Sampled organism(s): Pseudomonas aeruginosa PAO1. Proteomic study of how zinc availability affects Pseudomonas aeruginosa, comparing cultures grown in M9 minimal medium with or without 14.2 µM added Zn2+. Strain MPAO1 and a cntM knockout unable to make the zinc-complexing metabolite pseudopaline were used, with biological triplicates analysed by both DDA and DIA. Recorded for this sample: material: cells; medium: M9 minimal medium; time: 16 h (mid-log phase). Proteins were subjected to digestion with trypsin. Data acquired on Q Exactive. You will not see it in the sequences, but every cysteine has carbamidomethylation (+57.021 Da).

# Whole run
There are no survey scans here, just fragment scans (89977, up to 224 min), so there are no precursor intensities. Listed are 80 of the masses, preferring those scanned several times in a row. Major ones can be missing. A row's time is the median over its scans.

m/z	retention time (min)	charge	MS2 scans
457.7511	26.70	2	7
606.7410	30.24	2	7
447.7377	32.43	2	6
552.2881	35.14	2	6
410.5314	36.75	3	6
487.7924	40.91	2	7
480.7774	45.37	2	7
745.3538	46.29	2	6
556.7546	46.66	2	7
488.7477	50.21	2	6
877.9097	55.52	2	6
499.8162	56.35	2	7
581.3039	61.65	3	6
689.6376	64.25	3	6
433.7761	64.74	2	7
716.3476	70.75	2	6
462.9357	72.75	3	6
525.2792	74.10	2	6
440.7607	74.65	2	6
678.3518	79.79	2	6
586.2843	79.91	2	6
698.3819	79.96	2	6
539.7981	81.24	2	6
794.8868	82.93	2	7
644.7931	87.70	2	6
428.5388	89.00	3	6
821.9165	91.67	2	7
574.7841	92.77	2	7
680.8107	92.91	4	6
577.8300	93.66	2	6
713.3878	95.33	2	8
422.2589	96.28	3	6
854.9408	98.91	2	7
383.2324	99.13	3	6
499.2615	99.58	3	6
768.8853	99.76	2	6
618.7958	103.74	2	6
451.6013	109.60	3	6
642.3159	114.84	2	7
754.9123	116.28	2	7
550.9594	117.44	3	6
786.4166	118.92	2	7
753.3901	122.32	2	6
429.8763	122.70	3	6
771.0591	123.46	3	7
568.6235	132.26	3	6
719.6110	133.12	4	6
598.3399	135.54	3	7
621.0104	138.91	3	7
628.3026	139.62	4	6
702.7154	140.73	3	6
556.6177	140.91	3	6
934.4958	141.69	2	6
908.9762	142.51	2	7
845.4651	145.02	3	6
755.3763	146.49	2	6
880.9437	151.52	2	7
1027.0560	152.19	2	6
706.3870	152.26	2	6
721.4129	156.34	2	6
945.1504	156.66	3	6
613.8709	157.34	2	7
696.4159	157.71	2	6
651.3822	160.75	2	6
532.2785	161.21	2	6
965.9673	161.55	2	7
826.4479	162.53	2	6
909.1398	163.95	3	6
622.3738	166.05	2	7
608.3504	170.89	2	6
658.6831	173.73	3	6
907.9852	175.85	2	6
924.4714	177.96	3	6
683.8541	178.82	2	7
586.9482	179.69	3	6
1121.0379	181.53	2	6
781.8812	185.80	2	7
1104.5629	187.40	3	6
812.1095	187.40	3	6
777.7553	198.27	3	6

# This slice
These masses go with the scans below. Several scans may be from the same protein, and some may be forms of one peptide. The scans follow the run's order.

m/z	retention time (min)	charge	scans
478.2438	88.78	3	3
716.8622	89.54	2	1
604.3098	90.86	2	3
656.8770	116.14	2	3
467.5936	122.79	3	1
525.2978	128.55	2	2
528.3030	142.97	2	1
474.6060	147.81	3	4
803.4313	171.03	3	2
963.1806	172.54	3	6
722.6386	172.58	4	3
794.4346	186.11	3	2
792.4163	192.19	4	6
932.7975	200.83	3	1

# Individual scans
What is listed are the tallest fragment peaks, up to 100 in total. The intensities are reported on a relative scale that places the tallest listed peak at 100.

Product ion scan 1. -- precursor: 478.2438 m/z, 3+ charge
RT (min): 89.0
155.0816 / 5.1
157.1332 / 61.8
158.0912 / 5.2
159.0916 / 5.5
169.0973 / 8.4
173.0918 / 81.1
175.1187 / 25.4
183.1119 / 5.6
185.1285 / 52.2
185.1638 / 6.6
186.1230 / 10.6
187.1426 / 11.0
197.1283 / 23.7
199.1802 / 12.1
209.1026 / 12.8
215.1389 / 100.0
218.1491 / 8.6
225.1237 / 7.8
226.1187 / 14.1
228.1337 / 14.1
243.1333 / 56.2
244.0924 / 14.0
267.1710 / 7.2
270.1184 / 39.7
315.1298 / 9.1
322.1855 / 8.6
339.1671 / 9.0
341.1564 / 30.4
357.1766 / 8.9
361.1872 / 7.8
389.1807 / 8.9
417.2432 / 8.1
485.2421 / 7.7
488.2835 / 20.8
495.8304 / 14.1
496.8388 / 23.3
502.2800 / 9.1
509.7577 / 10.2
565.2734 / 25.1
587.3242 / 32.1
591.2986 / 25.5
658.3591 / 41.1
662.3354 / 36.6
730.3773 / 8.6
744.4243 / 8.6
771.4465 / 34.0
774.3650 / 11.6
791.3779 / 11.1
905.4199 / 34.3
Fragment annotation:
270.12 → y(2) +HN
341.16 → y(3) +A
591.30 → y(5) +LH
662.34 → y(6) +A
791.38 → y(7) +E
905.42 → y(8) +N
509.76 → y(9) 2+ +L
173.09 → b(2) +TA
565.27 → y(10)-H2O 2+
155.08 → b(2)-H2O
315.13 → internal NEA
322.19 → internal ALH
339.17 → internal ELN-H2O
357.18 → internal ELN
Proposed peptide: TAIELNEALHAHN [99%]
Source protein: 2,3,4,5-tetrahydropyridine-2,6-dicarboxylate N-succinyltransferase (dapD, G3XD76)

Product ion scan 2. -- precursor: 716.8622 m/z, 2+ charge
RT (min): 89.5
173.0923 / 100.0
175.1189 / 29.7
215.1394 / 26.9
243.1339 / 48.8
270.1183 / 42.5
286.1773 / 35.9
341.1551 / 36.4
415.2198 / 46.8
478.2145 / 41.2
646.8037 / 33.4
Same neutral mass as scan 1, in a different charge state and at about the same time. Recurring here: scan 1's b(2), y(2) and y(3).
Fragment annotation:
270.12 → y(2) +HN
341.16 → y(3) +A
478.21 → y(4) +H
173.09 → b(2) +TA
286.18 → b(3) +I
415.22 → b(4) +E
215.14 → internal IE-CO
243.13 → internal IE
Proposed peptide: TAIELNEALHAHN [99%]
Source protein: 2,3,4,5-tetrahydropyridine-2,6-dicarboxylate N-succinyltransferase (dapD, G3XD76)

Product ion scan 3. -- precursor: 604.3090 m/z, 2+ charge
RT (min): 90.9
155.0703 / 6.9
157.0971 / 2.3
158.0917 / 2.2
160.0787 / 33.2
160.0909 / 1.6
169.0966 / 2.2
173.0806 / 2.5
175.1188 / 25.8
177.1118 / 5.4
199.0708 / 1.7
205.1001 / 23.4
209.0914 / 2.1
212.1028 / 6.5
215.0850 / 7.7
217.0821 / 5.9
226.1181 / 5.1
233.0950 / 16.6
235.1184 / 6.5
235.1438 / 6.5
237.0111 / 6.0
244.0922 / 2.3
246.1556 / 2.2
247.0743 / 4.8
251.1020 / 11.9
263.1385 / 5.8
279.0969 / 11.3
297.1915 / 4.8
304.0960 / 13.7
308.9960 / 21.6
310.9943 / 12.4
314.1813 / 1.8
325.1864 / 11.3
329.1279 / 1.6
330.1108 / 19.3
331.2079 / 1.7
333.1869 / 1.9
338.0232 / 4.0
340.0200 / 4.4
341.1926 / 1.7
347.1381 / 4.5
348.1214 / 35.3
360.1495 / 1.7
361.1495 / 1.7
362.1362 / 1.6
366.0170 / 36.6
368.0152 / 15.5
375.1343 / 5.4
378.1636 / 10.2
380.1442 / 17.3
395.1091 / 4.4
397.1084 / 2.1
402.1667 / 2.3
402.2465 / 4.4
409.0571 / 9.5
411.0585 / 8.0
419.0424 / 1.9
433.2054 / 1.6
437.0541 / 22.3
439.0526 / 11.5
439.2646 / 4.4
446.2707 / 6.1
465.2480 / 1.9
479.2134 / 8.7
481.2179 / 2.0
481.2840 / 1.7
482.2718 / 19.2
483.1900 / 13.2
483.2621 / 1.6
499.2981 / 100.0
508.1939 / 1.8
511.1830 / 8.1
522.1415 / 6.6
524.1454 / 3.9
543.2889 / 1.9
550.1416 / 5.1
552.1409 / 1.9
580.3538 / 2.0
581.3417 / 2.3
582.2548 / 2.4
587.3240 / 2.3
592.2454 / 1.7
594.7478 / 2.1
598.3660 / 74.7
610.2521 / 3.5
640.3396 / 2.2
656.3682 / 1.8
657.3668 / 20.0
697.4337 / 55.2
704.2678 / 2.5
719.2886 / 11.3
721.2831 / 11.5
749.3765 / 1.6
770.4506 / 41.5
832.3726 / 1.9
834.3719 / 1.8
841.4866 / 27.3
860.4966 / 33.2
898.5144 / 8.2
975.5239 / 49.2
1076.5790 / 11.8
Fragment annotation:
175.12 → y(1) +R
331.21 → y(3) +GV
402.25 → y(4) +A
499.30 → y(5) +P
598.37 → y(6) +V
697.43 → y(7) +V
860.50 → y(8) +Y
975.52 → y(9) +D
1076.58 → y(10) +T
233.10 → b(2) +MT
348.12 → b(3) +D
511.18 → b(4) +Y
610.25 → b(5) +V
158.09 → y(1)-NH3
314.18 → y(3)-NH3
482.27 → y(5)-NH3
581.34 → y(6)-NH3
215.09 → b(2)-H2O
330.11 → b(3)-H2O
592.25 → b(5)-H2O
205.10 → a(2)
483.19 → a(4)
582.25 → a(5)
157.10 → internal GV
169.10 → internal PA
199.07 → internal TD-H2O
217.08 → internal TD
226.12 → internal PAG
235.14 → internal YV-CO
251.10 → internal DY-CO
263.14 → internal YV
279.10 → internal DY
325.19 → internal VPAG
362.14 → internal TDY-H2O
378.16 → internal DYV
380.14 → internal TDY
479.21 → internal TDYV
Proposed peptide: MTDYVVPAGVR [99%]
Source protein: 2,3,4,5-tetrahydropyridine-2,6-dicarboxylate N-succinyltransferase (dapD, G3XD76)

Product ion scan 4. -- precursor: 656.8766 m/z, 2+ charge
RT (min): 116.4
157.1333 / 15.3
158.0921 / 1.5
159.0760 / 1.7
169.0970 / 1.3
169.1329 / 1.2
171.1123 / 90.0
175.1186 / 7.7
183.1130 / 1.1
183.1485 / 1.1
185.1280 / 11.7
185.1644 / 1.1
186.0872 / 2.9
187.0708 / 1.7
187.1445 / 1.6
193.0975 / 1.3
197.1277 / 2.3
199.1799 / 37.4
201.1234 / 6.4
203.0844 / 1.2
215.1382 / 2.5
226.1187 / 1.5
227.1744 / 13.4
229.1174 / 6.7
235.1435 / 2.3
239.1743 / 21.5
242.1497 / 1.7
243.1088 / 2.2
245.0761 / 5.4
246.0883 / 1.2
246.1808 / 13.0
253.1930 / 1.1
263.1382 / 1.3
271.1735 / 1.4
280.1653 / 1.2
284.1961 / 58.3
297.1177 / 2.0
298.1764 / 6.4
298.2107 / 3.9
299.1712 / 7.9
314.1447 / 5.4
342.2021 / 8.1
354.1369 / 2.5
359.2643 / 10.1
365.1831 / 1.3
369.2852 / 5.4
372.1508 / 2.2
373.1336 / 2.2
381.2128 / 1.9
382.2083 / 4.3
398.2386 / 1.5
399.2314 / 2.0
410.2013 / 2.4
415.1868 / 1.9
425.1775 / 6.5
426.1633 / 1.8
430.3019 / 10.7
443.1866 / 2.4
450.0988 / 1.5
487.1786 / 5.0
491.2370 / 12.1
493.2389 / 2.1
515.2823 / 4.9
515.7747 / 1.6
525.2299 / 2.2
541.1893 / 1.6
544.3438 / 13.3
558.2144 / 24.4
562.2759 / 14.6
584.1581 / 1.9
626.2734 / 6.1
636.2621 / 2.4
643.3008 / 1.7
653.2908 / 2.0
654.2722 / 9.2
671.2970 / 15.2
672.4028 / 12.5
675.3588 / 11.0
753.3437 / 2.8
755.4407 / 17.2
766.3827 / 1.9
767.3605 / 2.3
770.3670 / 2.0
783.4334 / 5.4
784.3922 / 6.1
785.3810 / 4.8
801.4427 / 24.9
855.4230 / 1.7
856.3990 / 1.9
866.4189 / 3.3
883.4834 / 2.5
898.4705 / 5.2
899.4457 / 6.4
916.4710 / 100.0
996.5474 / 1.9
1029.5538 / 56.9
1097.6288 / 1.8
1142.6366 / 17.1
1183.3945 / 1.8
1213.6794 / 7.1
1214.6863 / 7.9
Fragment annotation:
246.18 → y(2) +VK
359.26 → y(3) +L
430.30 → y(4) +A
544.34 → y(5) +N
672.40 → y(6) +Q
801.44 → y(7) +E
916.47 → y(8) +D
1029.55 → y(9) +L
515.28 → y(9) 2+
1142.64 → y(10) +L
1213.68 → y(11) +A
171.11 → b(2) +VA
284.20 → b(3) +L
783.43 → y(7)-H2O
899.45 → y(8)-NH3
866.42 → b(8)-NH3
157.13 → internal AL-CO
158.09 → internal NA-CO
185.13 → internal AL
186.09 → internal NA
199.18 → internal LL-CO
201.12 → internal LD-CO
227.17 → internal LL
229.12 → internal LD
243.11 → internal QN
245.08 → internal DE
298.21 → internal ALL
299.17 → internal NAL
314.14 → internal QNA
342.20 → internal LLD
354.14 → internal EQN-H2O
372.15 → internal EQN
373.13 → internal DEQ
398.24 → internal NALV
443.19 → internal EQNA
487.18 → internal DEQN
1214.69 → y(11) 13C
Proposed peptide: VALLDEQNALVK [99%]
Source protein: 2,3,4,5-tetrahydropyridine-2,6-dicarboxylate N-succinyltransferase (dapD, G3XD76)

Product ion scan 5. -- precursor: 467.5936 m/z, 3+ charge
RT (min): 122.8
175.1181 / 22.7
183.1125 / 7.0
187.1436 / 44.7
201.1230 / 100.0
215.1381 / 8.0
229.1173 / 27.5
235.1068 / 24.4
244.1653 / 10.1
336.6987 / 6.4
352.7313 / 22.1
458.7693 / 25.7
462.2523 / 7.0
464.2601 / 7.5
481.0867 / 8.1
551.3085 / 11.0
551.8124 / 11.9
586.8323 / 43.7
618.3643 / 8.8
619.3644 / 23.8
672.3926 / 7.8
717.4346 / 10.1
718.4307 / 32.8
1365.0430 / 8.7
Fragment annotation:
175.12 → y(1) +R
352.73 → y(5) 2+
458.77 → y(7) 2+ +PD
551.31 → y(9) 2+ +GQ
586.83 → y(10) 2+ +A
229.12 → b(2) +DL
201.12 → a(2)
551.81 → y(9) 2+ 13C
Proposed peptide: DLAGQPDLLFRR [90%]
Source protein: 2,3,4,5-tetrahydropyridine-2,6-dicarboxylate N-succinyltransferase (dapD, G3XD76)

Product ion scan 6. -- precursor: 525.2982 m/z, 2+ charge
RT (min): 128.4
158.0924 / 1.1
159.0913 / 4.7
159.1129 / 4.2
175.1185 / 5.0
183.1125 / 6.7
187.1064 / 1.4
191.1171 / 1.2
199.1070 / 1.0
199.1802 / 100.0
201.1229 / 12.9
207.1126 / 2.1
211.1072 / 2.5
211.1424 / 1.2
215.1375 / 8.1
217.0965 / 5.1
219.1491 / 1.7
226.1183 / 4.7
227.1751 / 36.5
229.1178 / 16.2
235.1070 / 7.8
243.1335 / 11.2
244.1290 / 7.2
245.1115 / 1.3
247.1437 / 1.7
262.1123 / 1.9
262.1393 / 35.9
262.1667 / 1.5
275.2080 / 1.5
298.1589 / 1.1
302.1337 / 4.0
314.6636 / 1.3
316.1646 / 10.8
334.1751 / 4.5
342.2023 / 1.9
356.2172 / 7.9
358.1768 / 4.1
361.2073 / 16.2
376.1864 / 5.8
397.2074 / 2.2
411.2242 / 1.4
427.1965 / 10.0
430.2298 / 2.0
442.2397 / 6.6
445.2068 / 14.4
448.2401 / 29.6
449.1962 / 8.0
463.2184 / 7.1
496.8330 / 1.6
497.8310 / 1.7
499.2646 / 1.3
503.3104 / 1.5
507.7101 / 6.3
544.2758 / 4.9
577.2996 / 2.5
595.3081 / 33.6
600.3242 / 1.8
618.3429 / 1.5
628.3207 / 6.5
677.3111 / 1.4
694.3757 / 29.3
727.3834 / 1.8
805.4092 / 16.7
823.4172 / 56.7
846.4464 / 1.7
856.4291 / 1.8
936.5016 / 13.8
Fragment annotation:
262.14 → y(2) +DK
361.21 → y(3) +V
448.24 → y(4) +S
595.31 → y(5) +F
298.16 → y(5) 2+
694.38 → y(6) +V
823.42 → y(7) +E
936.50 → y(8) +L
227.18 → b(2) +LL
356.22 → b(3) +E
244.13 → y(2)-H2O
245.11 → y(2)-NH3
430.23 → y(4)-H2O
577.30 → y(5)-H2O
805.41 → y(7)-H2O
199.18 → a(2)
159.11 → internal SV-CO
187.11 → internal SV
201.12 → internal EV-CO
207.11 → internal FS-CO
211.11 → internal EV-H2O
215.14 → internal LE-CO
217.10 → internal FS-H2O
219.15 → internal VF-CO
229.12 → internal EV
235.11 → internal FS
243.13 → internal LE
247.14 → internal VF
302.13 → internal SVD
316.16 → internal VFS-H2O
334.18 → internal VFS
342.20 → internal LEV
358.18 → internal EVF-H2O
376.19 → internal EVF
463.22 → internal EVFS
Proposed peptide: LLEVFSVDK [99%]
Source protein: 2,3,4,5-tetrahydropyridine-2,6-dicarboxylate N-succinyltransferase (dapD, G3XD76)

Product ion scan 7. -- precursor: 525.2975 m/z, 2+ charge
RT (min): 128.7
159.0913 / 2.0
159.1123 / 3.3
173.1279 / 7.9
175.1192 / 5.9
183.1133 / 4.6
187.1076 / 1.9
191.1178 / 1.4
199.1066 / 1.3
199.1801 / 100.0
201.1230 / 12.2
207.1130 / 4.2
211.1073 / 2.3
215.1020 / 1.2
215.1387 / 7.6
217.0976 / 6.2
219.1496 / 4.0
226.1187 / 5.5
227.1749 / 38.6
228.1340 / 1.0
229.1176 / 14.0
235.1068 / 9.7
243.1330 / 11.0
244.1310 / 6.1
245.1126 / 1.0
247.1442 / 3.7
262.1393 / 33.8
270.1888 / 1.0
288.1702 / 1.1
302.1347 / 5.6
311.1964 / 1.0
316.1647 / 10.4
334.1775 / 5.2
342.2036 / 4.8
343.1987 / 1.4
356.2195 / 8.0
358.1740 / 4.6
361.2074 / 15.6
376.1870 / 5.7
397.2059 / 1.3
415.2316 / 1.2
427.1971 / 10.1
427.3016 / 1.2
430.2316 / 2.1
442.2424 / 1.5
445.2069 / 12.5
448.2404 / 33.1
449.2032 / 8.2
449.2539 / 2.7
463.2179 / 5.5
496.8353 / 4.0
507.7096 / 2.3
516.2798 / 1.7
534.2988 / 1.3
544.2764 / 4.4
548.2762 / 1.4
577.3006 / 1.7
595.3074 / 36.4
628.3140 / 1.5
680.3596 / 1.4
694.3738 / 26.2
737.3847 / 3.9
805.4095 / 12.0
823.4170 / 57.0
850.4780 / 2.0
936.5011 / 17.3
The same precursor as scan 6 and at about the same time. The peaks in common include scan 6's b(3), y(2), y(3), y(4), y(5), y(6), y(7) and y(8).
Fragment annotation:
262.14 → y(2) +DK
361.21 → y(3) +V
448.24 → y(4) +S
595.31 → y(5) +F
694.37 → y(6) +V
823.42 → y(7) +E
936.50 → y(8) +L
227.17 → b(2) +LL
356.22 → b(3) +E
244.13 → y(2)-H2O
245.11 → y(2)-NH3
343.20 → y(3)-H2O
430.23 → y(4)-H2O
577.30 → y(5)-H2O
805.41 → y(7)-H2O
199.18 → a(2)
159.11 → internal SV-CO
187.11 → internal SV
201.12 → internal EV-CO
207.11 → internal FS-CO
211.11 → internal EV-H2O
215.10 → internal VD
215.14 → internal LE-CO
217.10 → internal FS-H2O
219.15 → internal VF-CO
229.12 → internal EV
235.11 → internal FS
243.13 → internal LE
247.14 → internal VF
302.13 → internal SVD
316.16 → internal VFS-H2O
334.18 → internal VFS
342.20 → internal LEV
358.17 → internal EVF-H2O
376.19 → internal EVF
449.20 → internal FSVD
463.22 → internal EVFS
Proposed peptide: LLEVFSVDK [99%]
Source protein: 2,3,4,5-tetrahydropyridine-2,6-dicarboxylate N-succinyltransferase (dapD, G3XD76)

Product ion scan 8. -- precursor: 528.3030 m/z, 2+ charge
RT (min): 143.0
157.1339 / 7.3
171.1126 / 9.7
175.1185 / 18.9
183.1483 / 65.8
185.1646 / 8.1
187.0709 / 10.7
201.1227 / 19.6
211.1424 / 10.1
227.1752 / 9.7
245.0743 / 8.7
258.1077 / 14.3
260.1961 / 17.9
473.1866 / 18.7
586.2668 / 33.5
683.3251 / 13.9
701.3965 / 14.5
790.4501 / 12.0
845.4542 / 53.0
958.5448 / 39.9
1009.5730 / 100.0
Fragment annotation:
260.20 → y(2) +IK
845.45 → y(7)
958.54 → y(8) +L
211.14 → b(2) +PL
683.33 → b(6)
183.15 → a(2)
227.18 → internal II
245.07 → internal DE
473.19 → internal DIDE
Proposed peptide: PLDIDEIIK [98%]
Source protein: HTH arsR-type domain-containing protein (PA4354, Q9HW47)

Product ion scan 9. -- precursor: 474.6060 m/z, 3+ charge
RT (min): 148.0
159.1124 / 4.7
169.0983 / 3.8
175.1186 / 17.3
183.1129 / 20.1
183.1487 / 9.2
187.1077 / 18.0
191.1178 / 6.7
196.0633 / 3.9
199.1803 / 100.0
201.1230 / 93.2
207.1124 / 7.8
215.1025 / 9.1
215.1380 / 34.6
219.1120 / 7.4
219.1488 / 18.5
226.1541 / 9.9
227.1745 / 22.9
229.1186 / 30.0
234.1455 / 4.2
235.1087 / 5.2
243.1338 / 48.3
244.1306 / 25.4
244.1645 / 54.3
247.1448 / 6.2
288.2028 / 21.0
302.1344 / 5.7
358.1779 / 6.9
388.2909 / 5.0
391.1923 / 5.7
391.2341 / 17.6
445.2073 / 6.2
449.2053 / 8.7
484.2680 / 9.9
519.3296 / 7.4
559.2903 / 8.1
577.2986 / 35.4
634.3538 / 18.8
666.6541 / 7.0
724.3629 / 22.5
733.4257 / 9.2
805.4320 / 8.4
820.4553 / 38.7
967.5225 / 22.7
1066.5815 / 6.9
Relative to scan 6, this peptide measures about 372.21 Da heavier. Recurring here: that scan's b(2). Moved by the same mass, divided by the ion's charge: that scan's y(2) to 634.35 (y(5) here), y(3) to 733.43 (y(6) here), y(4) to 820.46 (y(7) here), y(5) to 967.52 (y(8) here), y(5) 2+ to 484.27 (y(8) 2+ here).
Fragment annotation:
244.16 → y(2) +PK
391.23 → y(3) +F
519.33 → y(4) +K
634.35 → y(5) +D
733.43 → y(6) +V
820.46 → y(7) +S
967.52 → y(8) +F
484.27 → y(8) 2+
1066.58 → y(9) +V
227.17 → b(2) +LL
226.15 → y(2)-H2O
199.18 → a(2)
302.13 → internal SVD
449.21 → internal FSVD
Proposed peptide: LLEVFSVDKFPK [99%]
Source protein: 2,3,4,5-tetrahydropyridine-2,6-dicarboxylate N-succinyltransferase (dapD, G3XD76)

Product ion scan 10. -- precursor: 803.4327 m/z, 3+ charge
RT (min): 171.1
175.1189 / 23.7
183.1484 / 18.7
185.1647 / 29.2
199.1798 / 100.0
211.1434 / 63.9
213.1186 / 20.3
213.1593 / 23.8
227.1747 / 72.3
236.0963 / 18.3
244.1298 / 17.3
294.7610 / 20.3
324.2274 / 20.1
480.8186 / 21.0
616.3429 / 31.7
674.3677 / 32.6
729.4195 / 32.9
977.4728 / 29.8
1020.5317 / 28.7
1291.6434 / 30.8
Fragment annotation: -
Proposed peptide: no peptide assigned

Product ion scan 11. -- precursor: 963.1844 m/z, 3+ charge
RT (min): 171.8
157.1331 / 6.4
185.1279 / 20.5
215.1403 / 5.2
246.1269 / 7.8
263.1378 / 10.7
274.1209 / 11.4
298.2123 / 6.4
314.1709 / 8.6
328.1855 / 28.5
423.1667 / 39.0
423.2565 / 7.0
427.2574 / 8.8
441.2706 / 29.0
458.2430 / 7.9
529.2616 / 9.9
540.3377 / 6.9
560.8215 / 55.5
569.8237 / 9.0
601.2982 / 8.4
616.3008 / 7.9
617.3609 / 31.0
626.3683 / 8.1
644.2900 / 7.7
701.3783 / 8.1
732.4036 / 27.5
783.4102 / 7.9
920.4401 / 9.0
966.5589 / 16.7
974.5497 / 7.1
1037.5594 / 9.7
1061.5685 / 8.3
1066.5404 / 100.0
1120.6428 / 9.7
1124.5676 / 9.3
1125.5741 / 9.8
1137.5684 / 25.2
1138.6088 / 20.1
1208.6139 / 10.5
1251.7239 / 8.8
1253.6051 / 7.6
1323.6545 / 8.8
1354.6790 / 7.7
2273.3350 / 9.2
Fragment annotation:
423.26 → y(3) +YLK
1066.54 → y(10)
1137.57 → y(11) +A
1208.61 → y(12) +A
1323.65 → y(13) +D
185.13 → b(2) +LA
314.17 → b(3) +E
529.26 → b(5) +SQ
966.56 → b(9)
569.82 → b(11) 2+ +AT
1251.72 → b(12) +L
626.37 → b(12) 2+
1120.64 → b(11)-H2O
560.82 → b(11)-H2O 2+
617.36 → b(12)-H2O 2+
157.13 → a(2)
215.14 → internal TL
298.21 → internal LLA
427.26 → internal LLAE
Proposed peptide: LAESQKPLVATLLAEDAAPSSTAEAYLK [90%]
Source protein: 2,3,4,5-tetrahydropyridine-2,6-dicarboxylate N-succinyltransferase (dapD, G3XD76)

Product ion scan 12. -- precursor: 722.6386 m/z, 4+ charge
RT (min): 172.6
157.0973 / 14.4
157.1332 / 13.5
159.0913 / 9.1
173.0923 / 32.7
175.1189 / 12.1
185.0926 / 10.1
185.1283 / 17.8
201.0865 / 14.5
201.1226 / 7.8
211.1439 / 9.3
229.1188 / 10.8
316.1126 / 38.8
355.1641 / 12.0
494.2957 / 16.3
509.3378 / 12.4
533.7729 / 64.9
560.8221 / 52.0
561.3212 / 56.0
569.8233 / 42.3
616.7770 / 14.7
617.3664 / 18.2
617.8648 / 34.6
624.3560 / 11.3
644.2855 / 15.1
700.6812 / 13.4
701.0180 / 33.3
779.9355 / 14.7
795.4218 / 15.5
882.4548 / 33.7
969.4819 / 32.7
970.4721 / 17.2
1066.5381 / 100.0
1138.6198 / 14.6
The same neutral mass as scan 11, in a different charge state. The peaks in common include that scan's b(2), b(11) 2+ and y(10).
Fragment annotation:
494.30 → y(4)
795.42 → y(7) +TAE
882.45 → y(8) +S
969.48 → y(9) +S
1066.54 → y(10) +P
533.77 → y(10) 2+
185.13 → b(2) +LA
569.82 → b(11) 2+
560.82 → b(11)-H2O 2+
617.37 → b(12)-H2O 2+
157.13 → a(2)
157.10 → internal PS-CO
173.09 → internal AT
185.09 → internal PS
201.09 → internal AE
211.14 → internal PL
316.11 → internal AED
561.32 → b(11)-H2O 2+ 13C
Proposed peptide: LAESQKPLVATLLAEDAAPSSTAEAYLK [90%]
Source protein: 2,3,4,5-tetrahydropyridine-2,6-dicarboxylate N-succinyltransferase (dapD, G3XD76)

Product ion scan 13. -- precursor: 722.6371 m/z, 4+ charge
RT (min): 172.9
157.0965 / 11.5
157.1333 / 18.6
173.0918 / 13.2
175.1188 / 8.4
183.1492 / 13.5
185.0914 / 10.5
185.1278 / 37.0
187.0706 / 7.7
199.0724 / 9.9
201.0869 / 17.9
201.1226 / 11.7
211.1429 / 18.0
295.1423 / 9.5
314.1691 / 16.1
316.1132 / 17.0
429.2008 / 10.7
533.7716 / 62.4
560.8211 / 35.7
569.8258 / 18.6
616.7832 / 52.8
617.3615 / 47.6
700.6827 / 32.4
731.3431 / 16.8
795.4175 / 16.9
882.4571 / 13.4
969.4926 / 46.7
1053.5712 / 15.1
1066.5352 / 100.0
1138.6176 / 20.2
Same precursor as scan 12 and at about the same time. Recurring here: scan 12's b(2), b(11) 2+, y(7), y(8), y(9), y(10) and y(10) 2+.
Fragment annotation:
795.42 → y(7)
882.46 → y(8) +S
969.49 → y(9) +S
1066.54 → y(10) +P
533.77 → y(10) 2+
185.13 → b(2) +LA
314.17 → b(3) +E
569.83 → b(11) 2+
560.82 → b(11)-H2O 2+
617.36 → b(12)-H2O 2+
157.13 → a(2)
157.10 → internal PS-CO
173.09 → internal AT
183.15 → internal PL-CO
185.09 → internal PS
187.07 → internal DA
201.09 → internal AE
211.14 → internal PL
316.11 → internal AED
Proposed peptide: LAESQKPLVATLLAEDAAPSSTAEAYLK [90%]
Source protein: 2,3,4,5-tetrahydropyridine-2,6-dicarboxylate N-succinyltransferase (dapD, G3XD76)

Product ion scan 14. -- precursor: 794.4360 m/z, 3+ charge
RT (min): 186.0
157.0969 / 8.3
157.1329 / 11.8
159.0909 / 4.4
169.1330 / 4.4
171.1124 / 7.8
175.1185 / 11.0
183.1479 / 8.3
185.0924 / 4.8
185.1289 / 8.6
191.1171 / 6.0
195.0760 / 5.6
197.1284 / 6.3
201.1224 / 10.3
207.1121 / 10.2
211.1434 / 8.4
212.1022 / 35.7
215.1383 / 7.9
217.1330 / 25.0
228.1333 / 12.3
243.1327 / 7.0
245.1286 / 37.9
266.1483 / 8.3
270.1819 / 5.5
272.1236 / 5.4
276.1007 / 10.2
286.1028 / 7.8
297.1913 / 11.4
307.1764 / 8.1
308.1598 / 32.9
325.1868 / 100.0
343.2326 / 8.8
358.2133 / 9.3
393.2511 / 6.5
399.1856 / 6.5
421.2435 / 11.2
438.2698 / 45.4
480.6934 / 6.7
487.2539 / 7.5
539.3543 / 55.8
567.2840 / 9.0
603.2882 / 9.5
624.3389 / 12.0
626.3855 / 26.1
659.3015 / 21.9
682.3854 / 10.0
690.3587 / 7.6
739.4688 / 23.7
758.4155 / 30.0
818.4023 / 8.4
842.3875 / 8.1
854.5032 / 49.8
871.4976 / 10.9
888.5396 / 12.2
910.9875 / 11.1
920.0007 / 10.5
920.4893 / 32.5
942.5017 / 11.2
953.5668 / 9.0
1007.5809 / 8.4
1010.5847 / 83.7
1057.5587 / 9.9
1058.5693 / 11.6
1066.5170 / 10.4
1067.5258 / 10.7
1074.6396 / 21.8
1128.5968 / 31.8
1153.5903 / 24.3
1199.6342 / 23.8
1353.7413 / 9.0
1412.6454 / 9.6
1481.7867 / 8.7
Fragment annotation: -
Proposed peptide: no confident match
Seems to contain ions of: SGMLAADAIAEALAAGR, charge 2, m/z 794.41; its peaks: y(1) 175.12, b(3) 276.10, y(8) 758.42, y(9) 871.50, y(11) 1057.56, y(12) 1128.60, y(13) 1199.63

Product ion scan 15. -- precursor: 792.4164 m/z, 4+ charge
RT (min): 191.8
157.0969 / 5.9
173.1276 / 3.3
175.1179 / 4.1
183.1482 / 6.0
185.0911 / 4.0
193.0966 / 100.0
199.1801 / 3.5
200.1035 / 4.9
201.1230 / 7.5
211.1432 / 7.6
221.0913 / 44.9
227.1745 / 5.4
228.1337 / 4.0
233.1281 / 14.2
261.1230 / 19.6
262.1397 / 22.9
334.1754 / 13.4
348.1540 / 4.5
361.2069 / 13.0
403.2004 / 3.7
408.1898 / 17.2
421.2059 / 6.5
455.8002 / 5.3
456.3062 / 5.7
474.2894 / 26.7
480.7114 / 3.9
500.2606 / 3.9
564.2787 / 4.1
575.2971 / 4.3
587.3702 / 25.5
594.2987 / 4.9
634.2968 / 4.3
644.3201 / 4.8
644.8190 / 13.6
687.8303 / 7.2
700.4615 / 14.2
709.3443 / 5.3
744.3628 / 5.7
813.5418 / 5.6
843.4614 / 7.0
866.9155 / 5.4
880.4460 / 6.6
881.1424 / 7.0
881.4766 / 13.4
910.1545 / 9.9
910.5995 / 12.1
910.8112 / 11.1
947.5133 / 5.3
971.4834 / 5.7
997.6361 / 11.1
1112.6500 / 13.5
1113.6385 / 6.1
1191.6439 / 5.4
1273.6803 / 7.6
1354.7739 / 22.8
Fragment annotation: -
Proposed peptide: no peptide assigned

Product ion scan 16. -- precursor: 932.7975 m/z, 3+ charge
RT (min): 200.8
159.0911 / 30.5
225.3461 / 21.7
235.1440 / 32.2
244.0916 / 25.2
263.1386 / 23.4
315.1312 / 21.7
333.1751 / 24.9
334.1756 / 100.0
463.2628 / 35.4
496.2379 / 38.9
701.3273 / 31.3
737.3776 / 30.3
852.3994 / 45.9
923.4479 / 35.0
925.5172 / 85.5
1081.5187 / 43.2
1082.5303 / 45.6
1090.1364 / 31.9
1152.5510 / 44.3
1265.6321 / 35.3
Fragment annotation: -
Proposed peptide: no reliable match
Seems to contain ions of: VYAVISDLGASGAYYIASAADQIYADK, charge 3, m/z 932.47; its peaks: b(2) 263.14, y(3) 333.18, b(3) 334.18, y(4) 496.24, y(6) 737.38, y(8) 923.45, y(10) 1081.52, y(11) 1152.55, y(12) 1265.63

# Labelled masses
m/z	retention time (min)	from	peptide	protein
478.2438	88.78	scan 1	TAIELNEALHAHN	dapD
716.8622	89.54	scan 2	TAIELNEALHAHN	dapD
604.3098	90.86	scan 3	MTDYVVPAGVR	dapD
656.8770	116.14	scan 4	VALLDEQNALVK	dapD
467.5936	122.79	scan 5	DLAGQPDLLFRR	dapD
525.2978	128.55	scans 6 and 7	LLEVFSVDK	dapD
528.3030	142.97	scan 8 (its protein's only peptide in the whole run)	PLDIDEIIK	HTH arsR-type domain-containing protein (Q9HW47) (rests on one peptide)
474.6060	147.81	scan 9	LLEVFSVDKFPK	dapD
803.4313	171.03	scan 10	unknown	-
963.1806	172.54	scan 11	LAESQKPLVATLLAEDAAPSSTAEAYLK	dapD
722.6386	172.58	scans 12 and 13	LAESQKPLVATLLAEDAAPSSTAEAYLK	dapD
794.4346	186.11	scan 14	unknown	-
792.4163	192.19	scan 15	unknown	-
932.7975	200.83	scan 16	unknown	-

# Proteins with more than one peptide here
- Scans 1, 2, 3, 4, 5, 6, 7, 9, 11, 12 and 13: 7 peptides of 2,3,4,5-tetrahydropyridine-2,6-dicarboxylate N-succinyltransferase (dapD, G3XD76). These scans cover residues 82-109, 161-183, 290-301, 307-318 and 332-344 of its 344 residues.